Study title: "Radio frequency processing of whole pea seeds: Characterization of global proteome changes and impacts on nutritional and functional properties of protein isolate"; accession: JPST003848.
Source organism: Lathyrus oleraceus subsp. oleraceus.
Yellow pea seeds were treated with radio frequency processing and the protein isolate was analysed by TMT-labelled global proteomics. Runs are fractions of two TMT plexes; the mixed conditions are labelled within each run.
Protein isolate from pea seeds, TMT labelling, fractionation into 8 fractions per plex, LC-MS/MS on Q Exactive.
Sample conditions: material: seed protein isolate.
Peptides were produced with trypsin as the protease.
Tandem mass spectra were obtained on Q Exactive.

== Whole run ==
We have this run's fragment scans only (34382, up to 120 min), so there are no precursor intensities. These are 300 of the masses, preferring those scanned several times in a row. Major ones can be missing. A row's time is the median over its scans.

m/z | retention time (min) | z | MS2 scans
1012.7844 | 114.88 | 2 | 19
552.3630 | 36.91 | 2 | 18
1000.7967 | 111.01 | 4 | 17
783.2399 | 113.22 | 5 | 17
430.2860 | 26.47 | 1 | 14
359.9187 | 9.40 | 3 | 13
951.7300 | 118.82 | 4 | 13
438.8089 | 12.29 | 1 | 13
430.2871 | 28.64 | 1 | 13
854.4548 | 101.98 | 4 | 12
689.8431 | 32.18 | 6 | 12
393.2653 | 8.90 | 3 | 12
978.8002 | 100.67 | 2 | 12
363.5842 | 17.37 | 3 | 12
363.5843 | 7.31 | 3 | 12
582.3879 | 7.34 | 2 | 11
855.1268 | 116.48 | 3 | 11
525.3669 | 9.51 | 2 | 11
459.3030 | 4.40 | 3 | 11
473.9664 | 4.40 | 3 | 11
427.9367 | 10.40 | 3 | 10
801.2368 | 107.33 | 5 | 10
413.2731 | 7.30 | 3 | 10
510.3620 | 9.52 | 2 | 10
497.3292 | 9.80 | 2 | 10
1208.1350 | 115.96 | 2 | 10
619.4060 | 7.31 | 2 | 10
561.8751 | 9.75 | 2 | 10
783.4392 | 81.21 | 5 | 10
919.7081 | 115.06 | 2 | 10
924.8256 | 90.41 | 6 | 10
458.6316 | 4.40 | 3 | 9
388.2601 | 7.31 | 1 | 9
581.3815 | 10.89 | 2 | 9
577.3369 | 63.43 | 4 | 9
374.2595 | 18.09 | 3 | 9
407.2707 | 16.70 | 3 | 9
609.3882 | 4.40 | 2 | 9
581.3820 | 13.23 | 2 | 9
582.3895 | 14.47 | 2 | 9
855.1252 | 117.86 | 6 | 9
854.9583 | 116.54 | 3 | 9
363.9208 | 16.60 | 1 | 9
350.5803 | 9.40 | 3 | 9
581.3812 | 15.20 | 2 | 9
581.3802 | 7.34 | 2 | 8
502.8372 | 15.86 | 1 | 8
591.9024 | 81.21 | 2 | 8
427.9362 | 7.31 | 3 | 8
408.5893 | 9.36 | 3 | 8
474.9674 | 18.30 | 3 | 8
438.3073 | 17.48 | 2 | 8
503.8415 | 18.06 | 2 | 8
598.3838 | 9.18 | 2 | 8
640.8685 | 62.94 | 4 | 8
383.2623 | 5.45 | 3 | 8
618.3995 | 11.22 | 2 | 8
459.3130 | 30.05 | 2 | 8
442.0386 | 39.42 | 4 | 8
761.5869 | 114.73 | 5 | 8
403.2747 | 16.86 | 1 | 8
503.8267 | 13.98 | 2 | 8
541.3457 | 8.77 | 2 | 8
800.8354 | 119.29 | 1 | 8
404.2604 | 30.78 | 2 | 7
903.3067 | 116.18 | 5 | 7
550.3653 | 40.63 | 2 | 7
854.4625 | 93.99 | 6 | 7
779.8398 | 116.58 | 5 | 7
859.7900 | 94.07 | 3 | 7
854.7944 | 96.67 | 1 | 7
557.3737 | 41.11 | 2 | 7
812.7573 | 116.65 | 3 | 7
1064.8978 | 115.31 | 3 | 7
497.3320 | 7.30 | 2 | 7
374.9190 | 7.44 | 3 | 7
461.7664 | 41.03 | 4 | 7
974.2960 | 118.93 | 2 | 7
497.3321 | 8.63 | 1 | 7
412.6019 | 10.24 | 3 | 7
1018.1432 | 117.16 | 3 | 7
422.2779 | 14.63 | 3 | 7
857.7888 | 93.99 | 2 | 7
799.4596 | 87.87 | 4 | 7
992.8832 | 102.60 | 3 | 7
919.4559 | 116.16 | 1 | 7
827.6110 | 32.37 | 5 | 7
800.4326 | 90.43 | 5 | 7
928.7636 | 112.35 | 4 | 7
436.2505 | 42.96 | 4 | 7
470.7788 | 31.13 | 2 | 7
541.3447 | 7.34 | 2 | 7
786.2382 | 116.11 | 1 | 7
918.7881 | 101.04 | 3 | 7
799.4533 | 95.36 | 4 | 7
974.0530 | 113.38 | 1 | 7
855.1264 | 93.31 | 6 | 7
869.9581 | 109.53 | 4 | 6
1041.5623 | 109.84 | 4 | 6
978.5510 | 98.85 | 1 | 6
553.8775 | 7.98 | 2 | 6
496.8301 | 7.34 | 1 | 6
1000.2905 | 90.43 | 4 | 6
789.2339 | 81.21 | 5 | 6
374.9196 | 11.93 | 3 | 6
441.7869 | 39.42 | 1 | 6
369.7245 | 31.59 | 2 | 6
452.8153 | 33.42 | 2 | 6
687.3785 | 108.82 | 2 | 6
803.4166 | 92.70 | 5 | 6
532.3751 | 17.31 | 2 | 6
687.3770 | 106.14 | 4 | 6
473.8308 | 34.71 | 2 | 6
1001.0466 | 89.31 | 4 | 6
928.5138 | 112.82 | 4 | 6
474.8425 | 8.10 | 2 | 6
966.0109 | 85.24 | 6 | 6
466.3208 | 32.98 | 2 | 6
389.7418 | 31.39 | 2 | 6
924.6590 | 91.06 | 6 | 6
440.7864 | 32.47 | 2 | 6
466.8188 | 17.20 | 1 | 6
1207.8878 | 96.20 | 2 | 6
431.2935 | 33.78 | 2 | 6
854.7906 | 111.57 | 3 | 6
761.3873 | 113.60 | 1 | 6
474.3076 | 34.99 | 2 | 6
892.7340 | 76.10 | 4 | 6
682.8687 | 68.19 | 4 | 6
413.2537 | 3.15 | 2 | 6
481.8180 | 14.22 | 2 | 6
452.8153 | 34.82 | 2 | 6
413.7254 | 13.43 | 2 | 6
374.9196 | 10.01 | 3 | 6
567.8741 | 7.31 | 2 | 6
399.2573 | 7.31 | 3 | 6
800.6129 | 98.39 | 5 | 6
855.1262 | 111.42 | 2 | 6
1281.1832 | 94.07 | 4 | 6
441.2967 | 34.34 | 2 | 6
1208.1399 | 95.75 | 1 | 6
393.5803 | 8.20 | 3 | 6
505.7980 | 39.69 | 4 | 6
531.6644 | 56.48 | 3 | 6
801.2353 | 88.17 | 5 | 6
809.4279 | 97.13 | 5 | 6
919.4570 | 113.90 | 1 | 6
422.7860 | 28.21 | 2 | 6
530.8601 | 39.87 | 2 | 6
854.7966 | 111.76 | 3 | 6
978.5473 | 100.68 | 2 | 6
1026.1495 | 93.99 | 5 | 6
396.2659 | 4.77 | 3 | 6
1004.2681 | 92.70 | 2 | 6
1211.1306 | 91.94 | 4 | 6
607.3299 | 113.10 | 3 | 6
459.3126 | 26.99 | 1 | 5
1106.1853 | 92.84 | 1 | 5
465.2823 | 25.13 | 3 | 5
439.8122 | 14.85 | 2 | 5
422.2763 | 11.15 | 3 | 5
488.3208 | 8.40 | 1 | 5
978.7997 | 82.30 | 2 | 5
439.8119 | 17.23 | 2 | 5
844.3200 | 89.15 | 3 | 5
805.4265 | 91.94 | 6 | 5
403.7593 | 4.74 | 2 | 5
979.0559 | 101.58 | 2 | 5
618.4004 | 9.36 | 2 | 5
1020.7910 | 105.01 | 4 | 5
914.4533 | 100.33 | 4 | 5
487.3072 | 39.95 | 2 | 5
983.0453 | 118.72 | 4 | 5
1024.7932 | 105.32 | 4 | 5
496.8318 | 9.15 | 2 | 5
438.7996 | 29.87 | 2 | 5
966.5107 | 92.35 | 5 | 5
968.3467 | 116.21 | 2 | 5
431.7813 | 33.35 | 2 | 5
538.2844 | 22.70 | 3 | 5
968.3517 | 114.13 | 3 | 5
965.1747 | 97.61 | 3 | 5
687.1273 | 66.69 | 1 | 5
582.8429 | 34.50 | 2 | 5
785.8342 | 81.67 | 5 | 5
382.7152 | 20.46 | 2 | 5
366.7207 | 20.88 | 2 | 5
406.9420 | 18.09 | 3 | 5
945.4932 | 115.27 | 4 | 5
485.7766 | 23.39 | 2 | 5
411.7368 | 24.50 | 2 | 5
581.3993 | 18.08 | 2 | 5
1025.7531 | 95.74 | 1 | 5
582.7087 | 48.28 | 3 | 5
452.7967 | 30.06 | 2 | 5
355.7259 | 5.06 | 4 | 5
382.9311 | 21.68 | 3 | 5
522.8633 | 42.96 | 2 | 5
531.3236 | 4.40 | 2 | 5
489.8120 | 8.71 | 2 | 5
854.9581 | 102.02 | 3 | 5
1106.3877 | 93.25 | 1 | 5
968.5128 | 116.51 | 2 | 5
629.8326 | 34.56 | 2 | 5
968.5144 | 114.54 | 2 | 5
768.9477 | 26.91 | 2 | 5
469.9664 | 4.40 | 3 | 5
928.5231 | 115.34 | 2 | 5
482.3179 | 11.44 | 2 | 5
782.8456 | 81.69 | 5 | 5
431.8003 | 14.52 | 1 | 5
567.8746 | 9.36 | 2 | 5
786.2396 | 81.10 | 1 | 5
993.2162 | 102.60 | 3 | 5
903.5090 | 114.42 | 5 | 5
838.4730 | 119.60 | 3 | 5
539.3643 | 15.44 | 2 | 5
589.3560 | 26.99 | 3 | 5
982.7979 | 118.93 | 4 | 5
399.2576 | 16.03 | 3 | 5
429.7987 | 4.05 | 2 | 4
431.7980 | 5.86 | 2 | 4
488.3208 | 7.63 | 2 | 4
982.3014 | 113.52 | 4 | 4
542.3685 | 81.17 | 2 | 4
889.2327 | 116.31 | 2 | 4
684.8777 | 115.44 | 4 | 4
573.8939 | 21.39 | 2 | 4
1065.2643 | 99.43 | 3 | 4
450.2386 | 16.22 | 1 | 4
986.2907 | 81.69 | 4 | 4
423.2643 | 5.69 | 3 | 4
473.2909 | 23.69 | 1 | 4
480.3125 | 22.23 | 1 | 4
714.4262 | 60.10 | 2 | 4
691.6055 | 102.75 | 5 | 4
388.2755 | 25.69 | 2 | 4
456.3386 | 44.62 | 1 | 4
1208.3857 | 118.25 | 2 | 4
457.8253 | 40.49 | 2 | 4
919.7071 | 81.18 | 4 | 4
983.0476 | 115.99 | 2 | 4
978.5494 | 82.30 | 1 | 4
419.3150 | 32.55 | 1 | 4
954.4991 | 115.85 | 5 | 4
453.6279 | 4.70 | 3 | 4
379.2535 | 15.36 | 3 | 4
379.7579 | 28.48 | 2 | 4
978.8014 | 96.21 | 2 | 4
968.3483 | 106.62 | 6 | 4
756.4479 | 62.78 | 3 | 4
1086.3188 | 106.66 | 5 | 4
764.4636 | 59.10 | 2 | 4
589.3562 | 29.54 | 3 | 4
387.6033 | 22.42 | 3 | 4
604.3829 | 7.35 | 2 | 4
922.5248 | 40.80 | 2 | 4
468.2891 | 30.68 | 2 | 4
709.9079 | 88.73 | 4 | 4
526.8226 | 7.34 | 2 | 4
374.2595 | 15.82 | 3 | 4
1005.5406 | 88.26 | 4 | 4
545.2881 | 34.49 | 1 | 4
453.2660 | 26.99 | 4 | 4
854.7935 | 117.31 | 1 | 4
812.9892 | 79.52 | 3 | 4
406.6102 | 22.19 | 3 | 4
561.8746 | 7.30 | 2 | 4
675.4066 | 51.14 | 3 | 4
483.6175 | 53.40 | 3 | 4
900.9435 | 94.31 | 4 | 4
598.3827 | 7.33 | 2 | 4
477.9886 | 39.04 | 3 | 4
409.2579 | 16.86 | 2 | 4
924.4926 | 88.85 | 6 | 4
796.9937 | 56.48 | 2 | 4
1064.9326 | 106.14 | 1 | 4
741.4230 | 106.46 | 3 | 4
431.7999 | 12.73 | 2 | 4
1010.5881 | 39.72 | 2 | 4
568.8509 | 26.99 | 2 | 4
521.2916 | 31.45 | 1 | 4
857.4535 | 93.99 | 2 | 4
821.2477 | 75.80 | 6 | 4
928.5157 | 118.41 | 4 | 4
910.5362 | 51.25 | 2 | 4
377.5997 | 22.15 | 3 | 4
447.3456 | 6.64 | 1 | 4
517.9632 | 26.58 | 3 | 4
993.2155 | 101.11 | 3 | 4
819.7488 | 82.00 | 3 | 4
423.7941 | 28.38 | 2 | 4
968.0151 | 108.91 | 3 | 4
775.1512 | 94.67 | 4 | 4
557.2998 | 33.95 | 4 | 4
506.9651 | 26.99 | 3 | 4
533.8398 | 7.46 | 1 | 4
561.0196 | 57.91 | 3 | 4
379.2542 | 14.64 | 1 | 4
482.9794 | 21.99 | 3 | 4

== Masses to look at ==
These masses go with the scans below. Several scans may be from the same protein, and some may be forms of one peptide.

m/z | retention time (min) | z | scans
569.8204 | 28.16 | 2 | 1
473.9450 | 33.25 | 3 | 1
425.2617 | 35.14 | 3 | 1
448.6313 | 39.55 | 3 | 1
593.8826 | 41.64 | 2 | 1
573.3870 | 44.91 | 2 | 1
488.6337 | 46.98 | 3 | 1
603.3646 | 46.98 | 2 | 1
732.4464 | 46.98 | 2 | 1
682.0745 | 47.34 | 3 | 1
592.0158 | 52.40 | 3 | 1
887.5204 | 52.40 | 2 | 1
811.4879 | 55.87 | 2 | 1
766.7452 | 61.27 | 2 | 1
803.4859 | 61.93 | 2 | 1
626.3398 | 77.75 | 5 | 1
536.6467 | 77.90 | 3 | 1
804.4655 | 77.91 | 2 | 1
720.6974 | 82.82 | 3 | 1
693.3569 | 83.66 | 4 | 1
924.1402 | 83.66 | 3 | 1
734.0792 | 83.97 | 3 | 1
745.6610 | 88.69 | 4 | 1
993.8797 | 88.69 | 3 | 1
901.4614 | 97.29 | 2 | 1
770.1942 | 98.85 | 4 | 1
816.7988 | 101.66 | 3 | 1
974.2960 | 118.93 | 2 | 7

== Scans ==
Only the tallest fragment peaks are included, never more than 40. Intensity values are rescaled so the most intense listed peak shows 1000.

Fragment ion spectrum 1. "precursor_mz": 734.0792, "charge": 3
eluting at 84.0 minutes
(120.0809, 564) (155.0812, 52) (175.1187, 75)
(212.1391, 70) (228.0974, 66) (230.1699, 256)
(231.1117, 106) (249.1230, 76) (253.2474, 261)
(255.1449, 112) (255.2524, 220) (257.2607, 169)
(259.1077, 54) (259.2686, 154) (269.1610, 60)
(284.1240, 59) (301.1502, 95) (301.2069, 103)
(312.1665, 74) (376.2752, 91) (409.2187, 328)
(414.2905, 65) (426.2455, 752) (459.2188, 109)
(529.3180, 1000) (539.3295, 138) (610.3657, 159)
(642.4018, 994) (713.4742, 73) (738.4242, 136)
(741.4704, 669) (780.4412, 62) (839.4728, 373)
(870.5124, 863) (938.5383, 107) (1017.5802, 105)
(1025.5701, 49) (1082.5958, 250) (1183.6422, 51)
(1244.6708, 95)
Matches:
#1 (tmt)-ALDLVEFTGSVTQAIPGPR (confidence 0.99)
Ions assigned: 529.32 [b3]; 642.40 [b4]; 870.51 [b6]; 426.25 [y4]; 741.47 [b5]; 120.08 [imm F]; 839.47 [y8]; 409.22 [y4-NH3]; 230.17 [intact tag]; 1082.60 [y11]; 610.37 [y6]; 539.33 [y5]; 738.42 [y7]; 255.14 [y2-NH3]; 938.54 [y9]; 231.11 [int FT-H2O]; 1017.58 [b7]; 301.21 [b1]; 1244.67 [b10-H2O]; 301.15 [int TQA]; 249.12 [int FT]; 175.12 [y1]; 312.17 [y3-NH3]; 713.47 [a5]; 414.29 [b2]; 155.08 [int PG]; 1183.64 [y12]; 1025.57 [y10]

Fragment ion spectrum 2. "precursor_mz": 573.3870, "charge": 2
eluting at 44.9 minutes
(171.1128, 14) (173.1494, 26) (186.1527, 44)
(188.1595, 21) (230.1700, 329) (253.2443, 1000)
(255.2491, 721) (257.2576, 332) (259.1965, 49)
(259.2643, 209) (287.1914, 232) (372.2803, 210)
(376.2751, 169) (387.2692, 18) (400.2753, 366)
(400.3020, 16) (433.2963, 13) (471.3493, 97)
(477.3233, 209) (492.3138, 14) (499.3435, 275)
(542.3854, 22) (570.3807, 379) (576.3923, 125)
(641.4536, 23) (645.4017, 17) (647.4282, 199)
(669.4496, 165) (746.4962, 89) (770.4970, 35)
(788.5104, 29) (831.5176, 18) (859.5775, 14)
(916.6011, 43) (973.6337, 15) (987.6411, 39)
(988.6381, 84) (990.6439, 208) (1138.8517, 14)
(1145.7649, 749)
Matches:
#1 (tmt)-GLVAVTK(tmt) (confidence 0.99)
Ions assigned: 1145.76 [parent]; 570.38 [b4]; 400.28 [b2]; 230.17 [intact tag]; 499.34 [b3]; 287.19 [b1]; 372.28 [a2]; 477.32 [y2]; 647.43 [y4]; 376.28 [y1]; 669.45 [b5]; 576.39 [y3]; 471.35 [a3]; 746.50 [y5]; 259.20 [a1]; 770.50 [b6]; 641.45 [a5]; 542.39 [a4]; 859.58 [y6]

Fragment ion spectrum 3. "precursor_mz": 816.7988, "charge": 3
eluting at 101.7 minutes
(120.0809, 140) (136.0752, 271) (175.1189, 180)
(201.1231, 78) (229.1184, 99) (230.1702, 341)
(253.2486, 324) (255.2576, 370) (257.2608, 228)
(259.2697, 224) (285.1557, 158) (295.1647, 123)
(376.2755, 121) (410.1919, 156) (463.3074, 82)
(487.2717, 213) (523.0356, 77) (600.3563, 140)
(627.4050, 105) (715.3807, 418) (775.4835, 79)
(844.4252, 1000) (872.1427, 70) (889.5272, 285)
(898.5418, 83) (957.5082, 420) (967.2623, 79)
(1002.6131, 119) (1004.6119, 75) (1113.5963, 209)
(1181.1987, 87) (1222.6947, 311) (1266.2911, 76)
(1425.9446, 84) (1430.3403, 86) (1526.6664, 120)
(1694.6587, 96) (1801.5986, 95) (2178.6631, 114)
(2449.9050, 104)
Matches:
#1 (tmt)-QEIDEIVGIGYLNGLFVLAR (confidence 0.99)
Ions assigned: 844.43 [b5]; 957.51 [b6]; 715.38 [b4]; 230.17 [intact tag]; 1222.69 [y11]; 889.53 [y8]; 136.08 [imm Y]; 487.27 [b2]; 1113.60 [b8]; 175.12 [y1]; 285.16 [int LNG]; 120.08 [imm F]; 600.36 [b3]; 1002.61 [y9]; 229.12 [int ID]; 775.48 [y7]; 201.12 [int ID-CO]

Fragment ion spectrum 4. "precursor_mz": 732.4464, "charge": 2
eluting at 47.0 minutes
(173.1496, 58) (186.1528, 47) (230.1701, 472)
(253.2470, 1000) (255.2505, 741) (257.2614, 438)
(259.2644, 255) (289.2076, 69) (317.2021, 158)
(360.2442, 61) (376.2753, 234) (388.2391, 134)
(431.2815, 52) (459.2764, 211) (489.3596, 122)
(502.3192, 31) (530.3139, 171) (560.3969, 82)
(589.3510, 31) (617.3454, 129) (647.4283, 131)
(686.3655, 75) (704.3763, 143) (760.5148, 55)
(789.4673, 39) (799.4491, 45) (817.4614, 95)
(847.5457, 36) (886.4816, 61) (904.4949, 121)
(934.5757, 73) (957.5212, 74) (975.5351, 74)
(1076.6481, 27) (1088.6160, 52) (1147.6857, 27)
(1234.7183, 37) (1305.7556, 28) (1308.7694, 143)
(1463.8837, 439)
Matches:
#1 (tmt)-SAAASSLSALK(tmt) (confidence 0.99)
Ions assigned: 230.17 [intact tag]; 1463.88 [parent]; 376.28 [y1]; 459.28 [b3]; 530.31 [b4]; 317.20 [b1]; 704.38 [b6]; 388.24 [b2]; 647.43 [y4]; 617.35 [b5]; 489.36 [y2]; 904.49 [b8]; 817.46 [b7]; 560.40 [y3]; 686.37 [b6-H2O]; 975.54 [b9]; 957.52 [b9-H2O]; 934.58 [y7]; 289.21 [a1]; 886.48 [b8-H2O]; 360.24 [a2]; 760.51 [y5]; 431.28 [a3]; 1088.62 [b10]; 799.45 [b7-H2O]; 789.47 [a7]; 847.55 [y6]; 502.32 [a4]; 589.35 [a5]; 1076.65 [y9]; 1147.69 [y10]

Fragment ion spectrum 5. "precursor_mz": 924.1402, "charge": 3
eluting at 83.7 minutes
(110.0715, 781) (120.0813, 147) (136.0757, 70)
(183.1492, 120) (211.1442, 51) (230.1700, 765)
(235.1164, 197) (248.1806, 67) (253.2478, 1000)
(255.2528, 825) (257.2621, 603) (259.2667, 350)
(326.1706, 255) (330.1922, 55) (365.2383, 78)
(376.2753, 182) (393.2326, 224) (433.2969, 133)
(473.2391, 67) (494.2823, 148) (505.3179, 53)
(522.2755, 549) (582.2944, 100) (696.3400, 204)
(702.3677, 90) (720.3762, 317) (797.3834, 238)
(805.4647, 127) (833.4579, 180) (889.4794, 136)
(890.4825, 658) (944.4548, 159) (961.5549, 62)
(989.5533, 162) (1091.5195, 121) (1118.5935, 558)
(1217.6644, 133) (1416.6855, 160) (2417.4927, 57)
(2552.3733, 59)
Matches:
#1 [+229.1629]-YEPTIGVEVHPLDFFTNC[+45.9877]GK[+229.1629] (confidence 0.90)
Ions assigned: 110.07 [imm H]; 230.17 [intact tag]; 890.48 [b6]; 1118.59 [b8]; 522.28 [b2]; 720.38 [b4]; 326.17 [int PLD]; 797.38 [y5]; 393.23 [b1]; 696.34 [y4]; 376.28 [y1]; 833.46 [b5]; 989.55 [b7]; 1416.69 [y10]; 944.45 [y6]; 494.28 [a2]; 120.08 [imm F]; 433.30 [y2]; 1217.66 [b9]; 805.46 [a5]; 1091.52 [y7]; 183.15 [int PL-CO]; 582.29 [y3]; 702.37 [b4-H2O]; 365.24 [a1]; 136.08 [imm Y]; 473.24 [int PLDF]; 961.55 [a7]; 211.14 [int PL]

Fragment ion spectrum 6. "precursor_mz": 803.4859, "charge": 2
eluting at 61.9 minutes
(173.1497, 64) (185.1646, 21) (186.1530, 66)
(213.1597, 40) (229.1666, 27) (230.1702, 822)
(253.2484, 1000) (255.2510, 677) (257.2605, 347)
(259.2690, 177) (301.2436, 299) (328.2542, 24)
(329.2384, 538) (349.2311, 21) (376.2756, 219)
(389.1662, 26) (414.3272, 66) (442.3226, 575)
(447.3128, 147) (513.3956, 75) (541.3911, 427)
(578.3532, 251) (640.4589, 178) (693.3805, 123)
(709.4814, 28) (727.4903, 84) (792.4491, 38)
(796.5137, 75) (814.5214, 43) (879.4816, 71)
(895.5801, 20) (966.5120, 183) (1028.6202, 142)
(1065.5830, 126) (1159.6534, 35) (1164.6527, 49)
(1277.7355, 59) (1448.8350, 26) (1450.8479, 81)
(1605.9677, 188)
Matches:
#1 (tmt)-VLVVSSVDMAK(tmt) (confidence 0.99)
Ions assigned: 230.17 [intact tag]; 442.32 [b2]; 329.24 [b1]; 541.39 [b3]; 301.24 [a1]; 578.35 [y3]; 376.28 [y1]; 1605.97 [parent]; 966.51 [y7]; 640.46 [b4]; 447.31 [y2]; 1028.62 [b8]; 1065.58 [y8]; 693.38 [y4]; 727.49 [b5]; 796.51 [b6-H2O]; 513.40 [a3]; 879.48 [y6]; 414.33 [a2]; 1277.74 [y10]; 1164.65 [y9]; 814.52 [b6]; 213.16 [int LV]; 792.45 [y5]; 1159.65 [b9]; 709.48 [b5-H2O]; 389.17 [int SSVD]; 185.16 [int LV-CO]; 895.58 [b7-H2O]

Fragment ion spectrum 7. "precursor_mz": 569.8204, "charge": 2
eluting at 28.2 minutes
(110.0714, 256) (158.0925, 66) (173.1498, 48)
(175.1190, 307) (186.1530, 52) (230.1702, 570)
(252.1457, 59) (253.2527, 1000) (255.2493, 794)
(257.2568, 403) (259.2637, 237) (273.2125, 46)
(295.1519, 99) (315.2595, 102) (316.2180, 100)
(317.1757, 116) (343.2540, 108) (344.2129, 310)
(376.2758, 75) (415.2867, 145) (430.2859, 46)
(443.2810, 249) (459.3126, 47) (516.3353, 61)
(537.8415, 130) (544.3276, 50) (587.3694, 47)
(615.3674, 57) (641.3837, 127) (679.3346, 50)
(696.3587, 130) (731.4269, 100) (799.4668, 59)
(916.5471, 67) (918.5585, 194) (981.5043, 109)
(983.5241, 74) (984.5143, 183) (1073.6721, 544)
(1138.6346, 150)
Matches:
#1 (tmt)-NVPTWHR (confidence 0.95)
Ions assigned: 230.17 [intact tag]; 344.21 [b1]; 175.12 [y1]; 110.07 [imm H]; 443.28 [b2]; 1138.63 [parent]; 415.29 [a2]; 696.36 [y5]; 641.38 [b4]; 316.22 [a1]; 295.15 [y2-NH3]; 158.09 [y1-NH3]; 679.33 [y5-NH3]

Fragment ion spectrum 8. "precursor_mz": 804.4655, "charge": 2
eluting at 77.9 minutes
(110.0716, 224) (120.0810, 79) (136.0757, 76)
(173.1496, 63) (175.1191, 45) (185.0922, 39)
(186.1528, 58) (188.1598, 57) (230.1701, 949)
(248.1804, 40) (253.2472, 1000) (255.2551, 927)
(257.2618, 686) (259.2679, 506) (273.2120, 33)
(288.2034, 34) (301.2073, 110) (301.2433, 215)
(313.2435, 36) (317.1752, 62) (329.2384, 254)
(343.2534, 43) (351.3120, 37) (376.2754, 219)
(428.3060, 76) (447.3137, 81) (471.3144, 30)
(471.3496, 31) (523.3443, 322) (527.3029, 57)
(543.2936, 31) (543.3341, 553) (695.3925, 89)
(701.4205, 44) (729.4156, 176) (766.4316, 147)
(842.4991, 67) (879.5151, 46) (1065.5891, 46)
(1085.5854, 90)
Matches:
#1 (tmt)-VVDWLAGDFK(tmt) (confidence 0.99)
Ions assigned: 230.17 [intact tag]; 543.33 [b3]; 523.34 [y2]; 329.24 [b1]; 376.28 [y1]; 301.24 [a1]; 729.42 [b4]; 766.43 [y5]; 1085.59 [b8]; 695.39 [y4]; 120.08 [imm F]; 428.31 [b2]; 842.50 [b5]; 1065.59 [y7]; 879.52 [y6]; 701.42 [a4]

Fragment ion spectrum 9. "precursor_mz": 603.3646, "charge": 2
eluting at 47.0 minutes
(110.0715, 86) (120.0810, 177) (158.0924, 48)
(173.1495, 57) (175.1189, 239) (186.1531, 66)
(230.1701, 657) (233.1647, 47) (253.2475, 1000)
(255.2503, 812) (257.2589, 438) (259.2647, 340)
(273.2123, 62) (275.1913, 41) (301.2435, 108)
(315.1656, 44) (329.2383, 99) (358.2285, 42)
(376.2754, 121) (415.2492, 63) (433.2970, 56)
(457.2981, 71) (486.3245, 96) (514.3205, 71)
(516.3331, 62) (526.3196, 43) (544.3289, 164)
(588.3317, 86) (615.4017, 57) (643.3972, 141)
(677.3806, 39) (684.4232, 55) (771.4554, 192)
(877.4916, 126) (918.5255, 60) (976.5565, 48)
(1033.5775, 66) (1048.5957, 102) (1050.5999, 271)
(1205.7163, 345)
Matches:
#1 (tmt)-VQSVQFIR (confidence 0.99)
Ions assigned: 230.17 [intact tag]; 1205.72 [parent]; 175.12 [y1]; 771.46 [b5]; 120.08 [imm F]; 544.33 [b3]; 643.40 [b4]; 877.49 [y7]; 301.24 [a1]; 329.24 [b1]; 457.30 [b2]; 516.33 [a3]; 918.53 [b6]; 615.40 [a4]; 158.09 [y1-NH3]; 315.17 [int QSV]; 526.32 [b3-H2O]

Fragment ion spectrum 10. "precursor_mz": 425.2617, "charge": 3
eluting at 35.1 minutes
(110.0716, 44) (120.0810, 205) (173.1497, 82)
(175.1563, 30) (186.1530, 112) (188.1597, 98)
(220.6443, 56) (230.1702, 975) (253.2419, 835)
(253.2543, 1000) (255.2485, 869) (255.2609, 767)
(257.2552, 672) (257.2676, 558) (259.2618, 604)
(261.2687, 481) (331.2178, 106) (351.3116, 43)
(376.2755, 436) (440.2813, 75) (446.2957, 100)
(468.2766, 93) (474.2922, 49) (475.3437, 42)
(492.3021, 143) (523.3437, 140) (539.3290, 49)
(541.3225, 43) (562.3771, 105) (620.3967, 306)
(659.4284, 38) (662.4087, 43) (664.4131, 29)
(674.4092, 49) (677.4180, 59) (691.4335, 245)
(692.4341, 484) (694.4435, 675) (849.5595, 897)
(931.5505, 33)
Matches:
#1 (tmt)-THFPSVK(tmt) (confidence 0.90)
Ions assigned: 230.17 [intact tag]; 376.28 [y1]; 120.08 [imm F]; 331.22 [b1]; 562.38 [y3]; 468.28 [b2]; 440.28 [a2]; 110.07 [imm H]; 475.34 [y2]; 659.43 [y4]

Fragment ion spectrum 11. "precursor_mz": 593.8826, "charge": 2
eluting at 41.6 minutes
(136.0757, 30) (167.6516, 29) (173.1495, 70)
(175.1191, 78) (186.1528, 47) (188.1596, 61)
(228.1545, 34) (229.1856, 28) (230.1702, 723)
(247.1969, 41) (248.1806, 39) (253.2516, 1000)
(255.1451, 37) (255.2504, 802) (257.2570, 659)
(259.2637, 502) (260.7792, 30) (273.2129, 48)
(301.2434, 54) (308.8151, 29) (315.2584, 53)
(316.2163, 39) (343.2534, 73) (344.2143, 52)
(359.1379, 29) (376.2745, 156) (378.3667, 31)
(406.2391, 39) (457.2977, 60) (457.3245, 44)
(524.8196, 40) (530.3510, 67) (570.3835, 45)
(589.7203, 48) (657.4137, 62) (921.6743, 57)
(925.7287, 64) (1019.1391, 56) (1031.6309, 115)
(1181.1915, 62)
Matches:
#1 (tmt)-NLISPGK(tmt) (confidence 0.30)
#2 anything else (confidence 0.70)
Ions assigned: 230.17 [intact tag]; 376.27 [y1]; 530.35 [y3]; 657.41 [b4]; 457.30 [b2]; 344.21 [b1]; 570.38 [b3]; 316.22 [a1]

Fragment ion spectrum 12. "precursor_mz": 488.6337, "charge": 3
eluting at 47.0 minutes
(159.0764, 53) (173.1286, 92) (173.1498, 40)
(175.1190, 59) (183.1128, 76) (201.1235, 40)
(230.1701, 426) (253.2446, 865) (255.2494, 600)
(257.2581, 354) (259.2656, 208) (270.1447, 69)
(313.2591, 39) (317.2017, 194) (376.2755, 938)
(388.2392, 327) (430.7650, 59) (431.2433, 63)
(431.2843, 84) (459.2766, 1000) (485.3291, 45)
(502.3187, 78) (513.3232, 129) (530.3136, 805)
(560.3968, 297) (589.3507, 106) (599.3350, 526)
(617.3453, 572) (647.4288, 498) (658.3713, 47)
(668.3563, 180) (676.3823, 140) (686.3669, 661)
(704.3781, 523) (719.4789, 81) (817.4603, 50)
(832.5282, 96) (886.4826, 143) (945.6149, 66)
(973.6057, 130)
Same neutral mass as scan 4, at another charge and at about the same time. Shared peaks include that scan's b3, b4, b5, b6, b7, y1, y3 and y4.
Matches:
#1 (tmt)-SAAASSLSALK(tmt) (confidence 0.99)
Ions assigned: 459.28 [b3]; 376.28 [y1]; 530.31 [b4]; 686.37 [b6-H2O]; 617.35 [b5]; 599.34 [b5-H2O]; 704.38 [b6]; 647.43 [y4]; 230.17 [intact tag]; 388.24 [b2]; 560.40 [y3]; 317.20 [b1]; 886.48 [b8-H2O]; 676.38 [a6]; 589.35 [a5]; 173.13 [int SL-CO]; 431.28 [a3]; 502.32 [a4]; 183.11 [int SL-H2O]; 159.08 [int AS]; 817.46 [b7]; 201.12 [int SL]

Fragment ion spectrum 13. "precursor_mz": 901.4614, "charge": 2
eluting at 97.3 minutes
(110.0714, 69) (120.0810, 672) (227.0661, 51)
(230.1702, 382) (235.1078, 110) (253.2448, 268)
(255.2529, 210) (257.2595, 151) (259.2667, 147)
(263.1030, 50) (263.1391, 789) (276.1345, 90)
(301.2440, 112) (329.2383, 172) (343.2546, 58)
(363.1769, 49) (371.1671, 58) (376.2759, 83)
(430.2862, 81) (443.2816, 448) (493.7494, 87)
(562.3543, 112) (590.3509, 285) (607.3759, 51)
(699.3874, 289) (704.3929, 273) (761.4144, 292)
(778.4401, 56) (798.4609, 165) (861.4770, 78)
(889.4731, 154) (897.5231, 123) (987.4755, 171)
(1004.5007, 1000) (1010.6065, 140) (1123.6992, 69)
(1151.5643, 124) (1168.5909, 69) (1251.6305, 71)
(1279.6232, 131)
Matches:
#1 (tmt)-VNFNGQDFQFIPF (confidence 0.99)
Ions assigned: 1004.50 [b7]; 263.14 [y2]; 120.08 [imm F]; 443.28 [b2]; 230.17 [intact tag]; 761.41 [b5]; 590.35 [b3]; 704.39 [b4]; 329.24 [b1]; 987.48 [b7-NH3]; 889.47 [b6]; 1279.62 [b9]; 1151.56 [b8]; 562.35 [a3]; 301.24 [a1]; 235.11 [int DF-CO]; 276.13 [int FQ]; 861.48 [a6]; 1251.63 [a9]; 263.10 [int DF]

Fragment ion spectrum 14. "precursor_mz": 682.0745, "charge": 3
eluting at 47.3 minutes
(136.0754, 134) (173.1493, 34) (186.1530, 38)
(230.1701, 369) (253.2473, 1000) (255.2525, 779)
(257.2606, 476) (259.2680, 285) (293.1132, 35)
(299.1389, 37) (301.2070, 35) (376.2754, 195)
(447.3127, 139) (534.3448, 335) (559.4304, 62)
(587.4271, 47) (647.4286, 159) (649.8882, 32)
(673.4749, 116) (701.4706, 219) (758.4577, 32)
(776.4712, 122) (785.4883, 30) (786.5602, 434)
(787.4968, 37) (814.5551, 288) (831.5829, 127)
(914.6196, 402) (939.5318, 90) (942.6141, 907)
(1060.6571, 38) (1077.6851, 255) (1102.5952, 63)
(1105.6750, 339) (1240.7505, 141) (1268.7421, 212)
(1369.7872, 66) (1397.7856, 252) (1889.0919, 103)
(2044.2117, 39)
Matches:
#1 (tmt)-K(tmt)NLQYYEISAK(tmt) (confidence 0.99)
Ions assigned: 942.61 [b4]; 786.56 [a3]; 914.62 [a4]; 230.17 [intact tag]; 1105.68 [b5]; 534.34 [y3]; 814.56 [b3]; 1077.69 [a5]; 1397.79 [b7]; 701.47 [b2]; 1268.74 [b6]; 376.28 [y1]; 647.43 [y4]; 1240.75 [a6]; 447.31 [y2]; 136.08 [imm Y]; 776.47 [y5]; 673.47 [a2]; 939.53 [y6]; 1369.79 [a7]; 1102.60 [y7]; 559.43 [a1]; 587.43 [b1]; 2044.21 [parent]; 293.11 [int YE]; 758.46 [y5-H2O]

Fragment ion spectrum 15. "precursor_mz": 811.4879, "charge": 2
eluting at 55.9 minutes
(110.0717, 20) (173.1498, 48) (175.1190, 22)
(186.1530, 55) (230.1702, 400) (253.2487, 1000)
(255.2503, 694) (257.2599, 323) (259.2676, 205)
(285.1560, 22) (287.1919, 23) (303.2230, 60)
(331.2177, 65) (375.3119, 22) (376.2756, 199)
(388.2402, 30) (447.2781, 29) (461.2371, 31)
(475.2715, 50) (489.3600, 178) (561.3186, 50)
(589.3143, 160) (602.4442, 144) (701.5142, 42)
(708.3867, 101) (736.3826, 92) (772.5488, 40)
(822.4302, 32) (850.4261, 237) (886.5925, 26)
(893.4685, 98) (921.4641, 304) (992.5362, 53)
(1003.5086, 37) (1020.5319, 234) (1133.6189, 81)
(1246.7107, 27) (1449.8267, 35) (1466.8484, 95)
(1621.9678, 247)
Matches:
#1 (tmt)-TGSNFNAVILK(tmt) (confidence 0.99)
Ions assigned: 230.17 [intact tag]; 921.46 [b7]; 1621.97 [parent]; 850.43 [b6]; 1020.53 [b8]; 376.28 [y1]; 489.36 [y2]; 589.31 [b4]; 602.44 [y3]; 708.39 [a5]; 893.47 [a7]; 736.38 [b5]; 1133.62 [b9]; 331.22 [b1]; 303.22 [a1]; 992.54 [a8]; 561.32 [a4]; 475.27 [b3]; 701.51 [y4]; 772.55 [y5]; 1003.51 [b8-NH3]; 822.43 [a6]; 388.24 [b2]; 447.28 [a3]; 1246.71 [b10]; 886.59 [y6]; 285.16 [int NAV]

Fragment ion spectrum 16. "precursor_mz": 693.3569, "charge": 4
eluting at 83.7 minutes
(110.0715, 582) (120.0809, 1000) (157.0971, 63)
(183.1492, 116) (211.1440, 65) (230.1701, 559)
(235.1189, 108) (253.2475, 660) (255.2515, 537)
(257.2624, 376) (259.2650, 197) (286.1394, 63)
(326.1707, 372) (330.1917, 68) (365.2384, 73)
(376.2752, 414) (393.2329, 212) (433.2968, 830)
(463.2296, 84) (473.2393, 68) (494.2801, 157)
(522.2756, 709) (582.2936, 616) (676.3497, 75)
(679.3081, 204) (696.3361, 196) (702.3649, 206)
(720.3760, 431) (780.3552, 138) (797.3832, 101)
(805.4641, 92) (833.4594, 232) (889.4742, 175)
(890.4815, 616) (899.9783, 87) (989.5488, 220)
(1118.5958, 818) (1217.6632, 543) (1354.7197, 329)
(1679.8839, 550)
The same neutral mass as scan 5, at another charge and at about the same time. The peaks in common include scan 5's b7, b8, b9, y1, y2, y3, y4 and y5.
Matches:
#1 [+229.1629]-YEPTIGVEVHPLDFFTNC[+45.9877]GK[+229.1629] (confidence 0.90)
Ions assigned: 120.08 [imm F]; 433.30 [y2]; 1118.60 [b8]; 522.28 [b2]; 582.29 [y3]; 890.48 [b6]; 110.07 [imm H]; 230.17 [intact tag]; 1679.88 [b13]; 1217.66 [b9]; 720.38 [b4]; 376.28 [y1]; 326.17 [int PLD]; 1354.72 [b10]; 833.46 [b5]; 989.55 [b7]; 393.23 [b1]; 702.36 [b4-H2O]; 679.31 [y4-NH3]; 696.34 [y4]; 494.28 [a2]; 780.36 [y5-NH3]; 183.15 [int PL-CO]; 235.12 [int HP]; 797.38 [y5]; 805.46 [a5]; 463.23 [int EVHP]; 365.24 [a1]; 473.24 [int PLDF]; 211.14 [int PL]; 286.14 [int GVE]; 157.10 [int GV]

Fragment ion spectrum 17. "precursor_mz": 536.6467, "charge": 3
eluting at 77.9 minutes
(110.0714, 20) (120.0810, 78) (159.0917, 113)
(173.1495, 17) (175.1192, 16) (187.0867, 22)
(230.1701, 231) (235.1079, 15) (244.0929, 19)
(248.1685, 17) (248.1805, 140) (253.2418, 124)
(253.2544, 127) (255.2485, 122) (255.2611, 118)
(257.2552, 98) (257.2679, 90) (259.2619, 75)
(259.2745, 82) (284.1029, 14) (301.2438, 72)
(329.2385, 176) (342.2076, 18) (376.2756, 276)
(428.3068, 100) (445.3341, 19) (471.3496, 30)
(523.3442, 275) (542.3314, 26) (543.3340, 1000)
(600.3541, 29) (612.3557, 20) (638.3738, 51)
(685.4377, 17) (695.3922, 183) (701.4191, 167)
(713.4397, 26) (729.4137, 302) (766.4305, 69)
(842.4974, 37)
Same neutral mass as scan 8, in a different charge state and at about the same time. The peaks in common include that scan's b2, b3, b4, b5, y1, y2, y4 and y5.
Matches:
#1 (tmt)-VVDWLAGDFK(tmt) (confidence 0.99)
Ions assigned: 543.33 [b3]; 729.41 [b4]; 376.28 [y1]; 523.34 [y2]; 230.17 [intact tag]; 695.39 [y4]; 329.24 [b1]; 701.42 [a4]; 159.09 [imm W]; 428.31 [b2]; 120.08 [imm F]; 301.24 [a1]; 766.43 [y5]; 638.37 [y3]; 842.50 [b5]; 244.09 [int AGD]

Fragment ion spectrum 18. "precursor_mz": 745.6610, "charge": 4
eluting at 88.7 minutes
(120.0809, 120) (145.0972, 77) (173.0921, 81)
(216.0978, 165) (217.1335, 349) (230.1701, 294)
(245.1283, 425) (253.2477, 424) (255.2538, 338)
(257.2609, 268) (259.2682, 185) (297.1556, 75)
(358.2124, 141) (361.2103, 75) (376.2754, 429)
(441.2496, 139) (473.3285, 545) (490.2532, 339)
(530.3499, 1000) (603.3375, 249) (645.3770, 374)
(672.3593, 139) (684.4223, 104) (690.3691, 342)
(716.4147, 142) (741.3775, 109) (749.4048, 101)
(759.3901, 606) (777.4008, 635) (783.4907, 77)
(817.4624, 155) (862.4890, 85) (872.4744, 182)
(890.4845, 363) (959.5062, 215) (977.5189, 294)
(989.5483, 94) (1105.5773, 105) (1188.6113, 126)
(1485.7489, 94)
Matches:
#1 (tmt)-MELSSLSQTNISLPFITATADGPK(tmt) (confidence 0.99)
Ions assigned: 530.35 [y3]; 777.40 [b5]; 759.39 [b5-H2O]; 473.33 [y2]; 376.28 [y1]; 245.13 [int PF]; 645.38 [y4]; 890.48 [b6]; 217.13 [int PF-CO]; 690.37 [b4]; 490.25 [b2]; 230.17 [intact tag]; 977.52 [b7]; 603.34 [b3]; 959.51 [b7-H2O]; 872.47 [b6-H2O]; 216.10 [int SQ]; 817.46 [y6]; 716.41 [y5]; 358.21 [int LPF]; 672.36 [b4-H2O]; 1188.61 [b9-H2O]; 120.08 [imm F]; 1105.58 [b8]; 749.40 [a5]; 989.55 [y8]; 862.49 [a6]; 173.09 [int TA]; 145.10 [int TA-CO]; 361.21 [b1]

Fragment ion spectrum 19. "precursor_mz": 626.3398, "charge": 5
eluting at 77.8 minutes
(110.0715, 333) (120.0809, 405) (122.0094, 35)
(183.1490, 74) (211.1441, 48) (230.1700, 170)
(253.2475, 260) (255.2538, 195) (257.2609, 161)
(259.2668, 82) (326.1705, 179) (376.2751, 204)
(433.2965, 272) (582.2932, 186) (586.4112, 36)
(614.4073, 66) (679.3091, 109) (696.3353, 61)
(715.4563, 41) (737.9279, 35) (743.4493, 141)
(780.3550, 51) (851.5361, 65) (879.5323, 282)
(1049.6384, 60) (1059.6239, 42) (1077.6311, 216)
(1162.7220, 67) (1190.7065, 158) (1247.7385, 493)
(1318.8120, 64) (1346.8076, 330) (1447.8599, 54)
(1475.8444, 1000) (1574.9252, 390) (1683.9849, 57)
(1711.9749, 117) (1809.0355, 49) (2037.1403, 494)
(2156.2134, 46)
Relative to scan 5, this peptide measures about 357.26 Da heavier. Shared peaks include scan 5's y1, y2, y3 and y4. Shifted by that mass: that scan's b2 to 879.53 (b3 here), b4 to 1077.63 (b5 here), b5 to 1190.71 (b6 here), b6 to 1247.74 (b7 here), b7 to 1346.81 (b8 here).
Matches:
#1 [+229.1629]-K[+229.1629]YEPTIGVEVHPLDFFTNC[+45.9877]GK[+229.1629] (confidence 0.90)
Ions assigned: 1475.84 [b9]; 2037.14 [b14]; 1247.74 [b7]; 120.08 [imm F]; 1574.93 [b10]; 110.07 [imm H]; 1346.81 [b8]; 879.53 [b3]; 433.30 [y2]; 1077.63 [b5]; 376.28 [y1]; 582.29 [y3]; 326.17 [int PLD]; 230.17 [intact tag]; 1190.71 [b6]; 1711.97 [b11]; 679.31 [y4-NH3]; 183.15 [int PL-CO]; 1162.72 [a6]; 851.54 [a3]; 1318.81 [a8]; 696.34 [y4]; 1049.64 [a5]; 1683.98 [a11]; 1447.86 [a9]; 780.36 [y5-NH3]; 1809.04 [b12]; 211.14 [int PL]; 1059.62 [b5-H2O]

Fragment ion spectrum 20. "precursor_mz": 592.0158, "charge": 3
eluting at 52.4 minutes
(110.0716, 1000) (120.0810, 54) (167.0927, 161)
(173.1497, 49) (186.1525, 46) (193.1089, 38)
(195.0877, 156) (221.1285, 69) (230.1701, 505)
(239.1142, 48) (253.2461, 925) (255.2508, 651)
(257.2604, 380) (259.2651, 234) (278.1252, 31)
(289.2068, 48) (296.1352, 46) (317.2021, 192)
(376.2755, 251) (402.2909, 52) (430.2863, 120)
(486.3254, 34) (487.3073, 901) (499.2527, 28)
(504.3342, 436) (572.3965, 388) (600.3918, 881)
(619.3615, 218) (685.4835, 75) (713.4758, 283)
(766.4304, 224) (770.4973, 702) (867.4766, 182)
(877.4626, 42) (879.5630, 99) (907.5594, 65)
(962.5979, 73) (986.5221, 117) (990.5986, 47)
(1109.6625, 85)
Matches:
#1 (tmt)-SIGLIGHTFDQK(tmt) (confidence 0.99)
Ions assigned: 110.07 [imm H]; 487.31 [b3]; 600.39 [b4]; 770.50 [b6]; 230.17 [intact tag]; 504.33 [y2]; 572.40 [a4]; 713.48 [b5]; 376.28 [y1]; 766.43 [y4]; 619.36 [y3]; 317.20 [b1]; 867.48 [y5]; 167.09 [int GH-CO]; 195.09 [int GH]; 430.29 [b2]; 986.52 [y6-H2O]; 879.56 [a7]; 685.48 [a5]; 907.56 [b7]; 120.08 [imm F]; 402.29 [a2]; 239.11 [int HT]; 289.21 [a1]; 990.60 [b8-H2O]; 296.14 [int GHT]; 486.33 [y2-H2O]; 278.13 [int GHT-H2O]

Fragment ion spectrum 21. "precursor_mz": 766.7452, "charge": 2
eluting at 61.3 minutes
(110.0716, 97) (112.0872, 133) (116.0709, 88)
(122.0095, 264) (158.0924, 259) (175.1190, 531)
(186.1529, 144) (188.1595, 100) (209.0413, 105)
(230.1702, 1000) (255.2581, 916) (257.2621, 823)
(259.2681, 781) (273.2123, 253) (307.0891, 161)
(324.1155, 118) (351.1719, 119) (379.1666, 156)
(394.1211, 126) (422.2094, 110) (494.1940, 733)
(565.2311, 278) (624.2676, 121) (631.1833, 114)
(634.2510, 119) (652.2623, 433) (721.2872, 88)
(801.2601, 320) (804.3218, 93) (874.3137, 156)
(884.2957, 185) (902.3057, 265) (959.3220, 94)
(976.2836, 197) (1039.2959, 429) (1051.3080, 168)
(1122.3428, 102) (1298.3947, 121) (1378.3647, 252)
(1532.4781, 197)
Matches:
#1 [+229.1629]-C[+45.9877]DASC[+45.9877]TC[+45.9877]ASC[+45.9877]R (confidence 0.90)
Ions assigned: 230.17 [intact tag]; 494.19 [b2]; 175.12 [y1]; 652.26 [b4]; 1039.30 [y9]; 801.26 [b5]; 565.23 [b3]; 902.31 [b6]; 158.09 [y1-NH3]; 1532.48 [parent]; 884.30 [b6-H2O]; 1051.31 [b7]; 307.09 [y2-NH3]; 379.17 [b1]; 874.31 [a6]; 112.09 [imm R-NH3]; 394.12 [y3-NH3]; 624.27 [a4]; 351.17 [a1]; 634.25 [b4-H2O]; 324.12 [y2]; 631.18 [y5]; 1122.34 [b8]

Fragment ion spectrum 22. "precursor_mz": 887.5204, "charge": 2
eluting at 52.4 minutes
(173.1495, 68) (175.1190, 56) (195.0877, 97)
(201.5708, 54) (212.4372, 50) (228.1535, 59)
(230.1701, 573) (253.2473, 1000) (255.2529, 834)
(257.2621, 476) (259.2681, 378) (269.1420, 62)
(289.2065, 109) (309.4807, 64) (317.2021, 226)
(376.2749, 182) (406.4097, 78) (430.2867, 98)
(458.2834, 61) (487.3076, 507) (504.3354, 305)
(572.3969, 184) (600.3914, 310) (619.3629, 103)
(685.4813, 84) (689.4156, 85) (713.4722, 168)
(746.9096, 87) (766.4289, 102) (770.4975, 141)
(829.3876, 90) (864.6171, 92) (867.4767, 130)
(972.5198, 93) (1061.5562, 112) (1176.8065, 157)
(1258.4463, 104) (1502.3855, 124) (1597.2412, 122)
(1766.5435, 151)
The same neutral mass as scan 20, at another charge and at about the same time. Recurring here: scan 20's b4, b5, b6, y1, y2, y3, y4 and y5.
Matches:
#1 (tmt)-SIGLIGHTFDQK(tmt) (confidence 0.99)
Ions assigned: 230.17 [intact tag]; 487.31 [b3]; 600.39 [b4]; 504.34 [y2]; 317.20 [b1]; 572.40 [a4]; 376.27 [y1]; 713.47 [b5]; 770.50 [b6]; 867.48 [y5]; 1061.56 [y7]; 289.21 [a1]; 619.36 [y3]; 766.43 [y4]; 430.29 [b2]; 685.48 [a5]

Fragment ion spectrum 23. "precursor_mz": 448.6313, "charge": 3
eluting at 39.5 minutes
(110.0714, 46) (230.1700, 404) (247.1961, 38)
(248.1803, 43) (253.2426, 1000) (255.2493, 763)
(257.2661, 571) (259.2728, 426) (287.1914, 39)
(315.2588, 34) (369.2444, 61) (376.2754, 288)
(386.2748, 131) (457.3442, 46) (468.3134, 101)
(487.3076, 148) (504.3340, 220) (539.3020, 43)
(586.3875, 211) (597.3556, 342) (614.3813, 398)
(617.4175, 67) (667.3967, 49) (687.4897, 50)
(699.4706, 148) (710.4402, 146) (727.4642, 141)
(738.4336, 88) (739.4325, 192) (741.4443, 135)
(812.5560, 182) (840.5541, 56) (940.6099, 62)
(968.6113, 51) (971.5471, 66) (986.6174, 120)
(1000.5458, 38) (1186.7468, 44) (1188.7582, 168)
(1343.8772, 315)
Matches:
#1 (tmt)-RVELLQK(tmt) (confidence 0.99)
Ions assigned: 230.17 [intact tag]; 614.38 [b3]; 597.36 [b3-NH3]; 1343.88 [parent]; 376.28 [y1]; 504.33 [y2]; 586.39 [a3]; 812.56 [a5]; 699.47 [a4]; 487.31 [y2-NH3]; 710.44 [b4-NH3]; 727.46 [b4]; 386.27 [b1]; 468.31 [b2-NH3]; 617.42 [y3]; 940.61 [y6-H2O]; 840.55 [b5]; 968.61 [b6]; 457.34 [a2]

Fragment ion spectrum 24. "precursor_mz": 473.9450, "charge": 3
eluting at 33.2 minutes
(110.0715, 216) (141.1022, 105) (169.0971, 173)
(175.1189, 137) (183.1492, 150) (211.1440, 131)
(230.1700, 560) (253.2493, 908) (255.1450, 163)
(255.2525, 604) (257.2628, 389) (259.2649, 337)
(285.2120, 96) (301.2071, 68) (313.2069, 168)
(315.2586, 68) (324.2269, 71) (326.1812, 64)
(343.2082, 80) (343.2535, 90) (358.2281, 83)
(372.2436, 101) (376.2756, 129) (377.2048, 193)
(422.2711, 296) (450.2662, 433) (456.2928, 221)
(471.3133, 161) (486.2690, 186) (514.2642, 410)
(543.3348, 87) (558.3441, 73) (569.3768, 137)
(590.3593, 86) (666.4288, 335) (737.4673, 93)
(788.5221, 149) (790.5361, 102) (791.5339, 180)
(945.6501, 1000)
Matches:
#1 (tmt)-M(ox)HPAAPLLAPR via the M+1 peak (confidence 0.98)
Ions assigned: 230.17 [intact tag]; 450.27 [b2-CH4SO]; 514.26 [b2]; 666.43 [y6]; 456.29 [y4]; 110.07 [imm H]; 377.20 [b1]; 486.27 [a2]; 255.15 [y2-NH3]; 569.38 [y5]; 175.12 [y1]; 737.47 [y7]; 343.21 [y3]; 324.23 [int PLL]; 326.18 [y3-NH3]

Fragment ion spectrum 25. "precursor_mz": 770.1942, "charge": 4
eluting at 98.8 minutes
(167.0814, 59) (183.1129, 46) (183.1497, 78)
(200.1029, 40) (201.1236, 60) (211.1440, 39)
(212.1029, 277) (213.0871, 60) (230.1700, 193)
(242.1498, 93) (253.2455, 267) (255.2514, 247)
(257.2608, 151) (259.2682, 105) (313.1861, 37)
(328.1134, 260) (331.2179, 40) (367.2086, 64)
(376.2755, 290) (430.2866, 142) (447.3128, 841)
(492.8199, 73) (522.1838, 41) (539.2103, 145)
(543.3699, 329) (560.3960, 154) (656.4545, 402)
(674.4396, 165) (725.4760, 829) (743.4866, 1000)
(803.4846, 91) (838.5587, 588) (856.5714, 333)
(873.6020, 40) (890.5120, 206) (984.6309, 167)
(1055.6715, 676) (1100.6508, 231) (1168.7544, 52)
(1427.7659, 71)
Matches:
#1 (tmt)-TVLLSIQALLSAPNPDDPLSENIAK(tmt) (confidence 0.99)
Ions assigned: 743.49 [b5]; 447.31 [y2]; 725.48 [b5-H2O]; 1055.67 [b8]; 838.56 [b6-H2O]; 656.45 [b4]; 856.57 [b6]; 543.37 [b3]; 376.28 [y1]; 212.10 [int PN]; 328.11 [int PDD]; 1100.65 [y8]; 890.51 [y6]; 230.17 [intact tag]; 984.63 [b7]; 674.44 [y4]; 560.40 [y3]; 539.21 [int PNPDD]; 430.29 [b2]; 242.15 [int IQ]; 803.48 [y5]; 183.15 [int PL-CO]; 1427.77 [y11]; 201.12 [int LS]; 213.09 [int PD]; 1168.75 [b9]; 183.11 [int LS-H2O]; 200.10 [int QA]; 331.22 [b1]; 211.14 [int PL]; 313.19 [int IQA]

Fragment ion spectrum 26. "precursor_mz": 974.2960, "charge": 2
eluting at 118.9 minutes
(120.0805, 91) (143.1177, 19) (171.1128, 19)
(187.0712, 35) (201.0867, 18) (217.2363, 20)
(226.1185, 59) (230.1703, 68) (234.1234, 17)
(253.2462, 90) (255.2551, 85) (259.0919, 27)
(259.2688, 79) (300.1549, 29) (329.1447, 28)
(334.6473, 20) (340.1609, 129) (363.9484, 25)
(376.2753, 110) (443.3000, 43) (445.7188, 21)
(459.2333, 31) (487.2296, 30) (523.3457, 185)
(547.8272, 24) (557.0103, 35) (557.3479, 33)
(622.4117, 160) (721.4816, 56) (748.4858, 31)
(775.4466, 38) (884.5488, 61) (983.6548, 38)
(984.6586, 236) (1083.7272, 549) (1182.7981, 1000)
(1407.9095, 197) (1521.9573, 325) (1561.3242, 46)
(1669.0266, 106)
Matches: not identified
A peptide near this m/z would explain some peaks: (tmt)-K(tmt)GQLVVVPQNFVVAEQAGEEEGLEYVVFK(tmt), charge 4, m/z 974.05; its peaks: 376.28 [y1]; 523.35 [y2]; 622.41 [y3]; 721.48 [y4]; 884.55 [y5]; 984.66 [b5]; 1083.73 [b6]; 1182.80 [b7]; 1407.91 [b9]; 1521.96 [b10]; 1669.03 [b11]

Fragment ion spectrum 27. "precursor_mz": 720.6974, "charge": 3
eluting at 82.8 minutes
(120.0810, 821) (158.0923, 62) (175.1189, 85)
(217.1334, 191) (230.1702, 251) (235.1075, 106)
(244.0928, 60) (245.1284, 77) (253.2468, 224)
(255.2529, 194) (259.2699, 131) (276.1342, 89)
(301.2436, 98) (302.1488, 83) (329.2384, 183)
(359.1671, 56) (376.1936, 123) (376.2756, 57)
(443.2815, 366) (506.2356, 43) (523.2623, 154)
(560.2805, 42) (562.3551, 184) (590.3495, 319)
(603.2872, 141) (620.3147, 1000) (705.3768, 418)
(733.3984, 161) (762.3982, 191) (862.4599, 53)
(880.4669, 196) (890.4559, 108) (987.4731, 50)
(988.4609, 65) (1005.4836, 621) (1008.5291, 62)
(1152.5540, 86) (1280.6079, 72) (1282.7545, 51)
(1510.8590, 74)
Relative to scan 13, this peptide measures about 358.16 Da heavier. Shared peaks include scan 13's b1, b2 and b3.
Matches:
#1 (tmt)-VNFN(deam)GQDFQFIPFGSGR (confidence 0.99)
Ions assigned: 620.31 [y6]; 120.08 [imm F]; 1005.48 [b7]; 705.38 [b4]; 443.28 [b2]; 590.35 [b3]; 230.17 [intact tag]; 880.47 [y8]; 762.40 [b5]; 217.13 [int PF-CO]; 562.36 [a3]; 329.24 [b1]; 733.40 [y7]; 523.26 [y5]; 603.29 [y6-NH3]; 376.19 [y4]; 890.46 [b6]; 301.24 [a1]; 276.13 [int FQ]; 1152.55 [b8]; 175.12 [y1]; 302.15 [y3-NH3]; 245.13 [int PF]; 1280.61 [b9]; 988.46 [b7-NH3]; 1008.53 [y9]; 158.09 [y1-NH3]; 244.09 [int QD]; 359.17 [y4-NH3]; 862.46 [y8-H2O]; 987.47 [b7-H2O]; 506.24 [y5-NH3]

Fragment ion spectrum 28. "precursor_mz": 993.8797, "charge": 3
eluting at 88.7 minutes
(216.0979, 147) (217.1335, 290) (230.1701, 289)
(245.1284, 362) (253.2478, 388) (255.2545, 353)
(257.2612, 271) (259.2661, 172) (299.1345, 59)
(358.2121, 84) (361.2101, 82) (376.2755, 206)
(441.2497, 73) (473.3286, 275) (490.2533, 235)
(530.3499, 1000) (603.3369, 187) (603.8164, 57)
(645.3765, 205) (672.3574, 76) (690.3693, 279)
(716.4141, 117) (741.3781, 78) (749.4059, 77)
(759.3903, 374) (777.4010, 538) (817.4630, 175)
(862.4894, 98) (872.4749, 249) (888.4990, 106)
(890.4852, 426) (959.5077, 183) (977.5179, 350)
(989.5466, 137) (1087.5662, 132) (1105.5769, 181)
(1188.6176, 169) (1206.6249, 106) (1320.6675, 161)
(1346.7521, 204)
The same neutral mass as scan 18, at another charge and at about the same time. Shared peaks include that scan's b8, y1, y2, y3, y4, y5, y6 and y8.
Matches:
#1 (tmt)-MELSSLSQTNISLPFITATADGPK(tmt) (confidence 0.99)
Ions assigned: 530.35 [y3]; 777.40 [b5]; 890.49 [b6]; 759.39 [b5-H2O]; 245.13 [int PF]; 977.52 [b7]; 217.13 [int PF-CO]; 230.17 [intact tag]; 690.37 [b4]; 473.33 [y2]; 872.47 [b6-H2O]; 490.25 [b2]; 376.28 [y1]; 645.38 [y4]; 1346.75 [y11]; 603.34 [b3]; 959.51 [b7-H2O]; 1105.58 [b8]; 817.46 [y6]; 1188.62 [b9-H2O]; 1320.67 [b10]; 216.10 [int SQ]; 989.55 [y8]; 1087.57 [b8-H2O]; 716.41 [y5]; 1206.62 [b9]; 888.50 [y7]; 862.49 [a6]; 358.21 [int LPF]; 361.21 [b1]; 749.41 [a5]; 672.36 [b4-H2O]

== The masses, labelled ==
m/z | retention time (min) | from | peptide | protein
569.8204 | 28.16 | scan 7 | (tmt)-NVPTWHR | GTP-binding nuclear protein (A0A9D4WLG9)
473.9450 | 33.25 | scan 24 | (tmt)-M(ox)HPAAPLLAPR via the M+1 peak | Cytochrome P450 71A1 (A0A9D4WSV0)
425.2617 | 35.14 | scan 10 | (tmt)-THFPSVK(tmt) | ATP citrate synthase (A0A9D5BMQ5)
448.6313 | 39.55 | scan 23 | (tmt)-RVELLQK(tmt) | ATP citrate synthase (A0A9D5BMQ5)
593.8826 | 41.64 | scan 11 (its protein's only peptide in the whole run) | (tmt)-NLISPGK(tmt) (only a guess) | Cysteine synthase (A0A9D4XY01), if the peptide is right (rests on one peptide)
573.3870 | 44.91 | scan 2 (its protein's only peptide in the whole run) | (tmt)-GLVAVTK(tmt) | Endoplasmic reticulum transmembrane protein (A0A9D4VGC5) (rests on one peptide)
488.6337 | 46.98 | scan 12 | (tmt)-SAAASSLSALK(tmt) | ATP citrate synthase (A0A9D5BMQ5)
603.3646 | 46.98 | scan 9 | (tmt)-VQSVQFIR | Cytochrome P450 71A1 (A0A9D4WSV0)
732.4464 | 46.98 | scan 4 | (tmt)-SAAASSLSALK(tmt) | ATP citrate synthase (A0A9D5BMQ5)
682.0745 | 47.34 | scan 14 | (tmt)-K(tmt)NLQYYEISAK(tmt) | GTP-binding nuclear protein (A0A9D4WLG9)
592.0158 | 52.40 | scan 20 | (tmt)-SIGLIGHTFDQK(tmt) | ATP citrate synthase (A0A9D5BMQ5)
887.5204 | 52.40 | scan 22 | (tmt)-SIGLIGHTFDQK(tmt) | ATP citrate synthase (A0A9D5BMQ5)
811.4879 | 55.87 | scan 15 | (tmt)-TGSNFNAVILK(tmt) | 60S ribosomal protein L18 (A0A9D5AAL6)
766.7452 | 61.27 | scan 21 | [+229.1629]-C[+45.9877]DASC[+45.9877]TC[+45.9877]ASC[+45.9877]R | Uncharacterized protein (A0A9D5B4W5)
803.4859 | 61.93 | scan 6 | (tmt)-VLVVSSVDMAK(tmt) | Cytochrome P450 71A1 (A0A9D4WSV0)
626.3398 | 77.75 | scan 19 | [+229.1629]-K[+229.1629]YEPTIGVEVHPLDFFTNC[+45.9877]GK[+229.1629] | GTP-binding nuclear protein (A0A9D4WLG9)
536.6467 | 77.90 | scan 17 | (tmt)-VVDWLAGDFK(tmt) | HSP70
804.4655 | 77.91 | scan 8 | (tmt)-VVDWLAGDFK(tmt) | HSP70
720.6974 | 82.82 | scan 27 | (tmt)-VNFN(deam)GQDFQFIPFGSGR | Cytochrome P450 71A1 (A0A9D4WSV0)
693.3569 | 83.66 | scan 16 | [+229.1629]-YEPTIGVEVHPLDFFTNC[+45.9877]GK[+229.1629] | GTP-binding nuclear protein (A0A9D4WLG9)
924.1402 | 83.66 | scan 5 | [+229.1629]-YEPTIGVEVHPLDFFTNC[+45.9877]GK[+229.1629] | GTP-binding nuclear protein (A0A9D4WLG9)
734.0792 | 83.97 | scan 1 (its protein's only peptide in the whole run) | (tmt)-ALDLVEFTGSVTQAIPGPR | Nudix hydrolase domain-containing protein (A0A9D4W1M1) (rests on one peptide)
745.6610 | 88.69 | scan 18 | (tmt)-MELSSLSQTNISLPFITATADGPK(tmt) | HSP70
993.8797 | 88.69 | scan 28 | (tmt)-MELSSLSQTNISLPFITATADGPK(tmt) | HSP70
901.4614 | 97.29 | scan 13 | (tmt)-VNFNGQDFQFIPF | Cytochrome P450 71A1 (A0A9D4WSV0)
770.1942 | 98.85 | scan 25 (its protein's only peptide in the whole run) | (tmt)-TVLLSIQALLSAPNPDDPLSENIAK(tmt) | E2 ubiquitin-conjugating enzyme (A0A9D4X176) (rests on one peptide)
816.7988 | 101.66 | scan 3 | (tmt)-QEIDEIVGIGYLNGLFVLAR | ATP citrate synthase (A0A9D5BMQ5)
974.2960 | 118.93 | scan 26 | no label | -

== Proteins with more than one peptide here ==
- Scans 3, 4, 10, 12, 20, 22 and 23: 5 peptides of ATP citrate synthase (KIW84_014433, A0A9D5BMQ5). These scans cover residues 90-100, 499-505, 509-515 and 559-590 of its 608 residues.
- Scans 5, 7, 14, 16 and 19: 4 peptides of GTP-binding nuclear protein (KIW84_050992, A0A9D4WLG9). These scans cover residues 41-61, 103-109 and 145-155 of its 221 residues.
- Scans 6, 9, 13, 24 and 27: 5 peptides of Cytochrome P450 71A1 (KIW84_053466, A0A9D4WSV0). These scans cover residues 15-25, 80-87, 300-310 and 359-375 of its 442 residues.
- Scans 8, 17, 18 and 28: 2 peptides of Stromal 70 kDa heat shock-related protein, chloroplastic (HSP70, Q02028). These scans cover residues 297-306 and 332-355 of its 706 residues.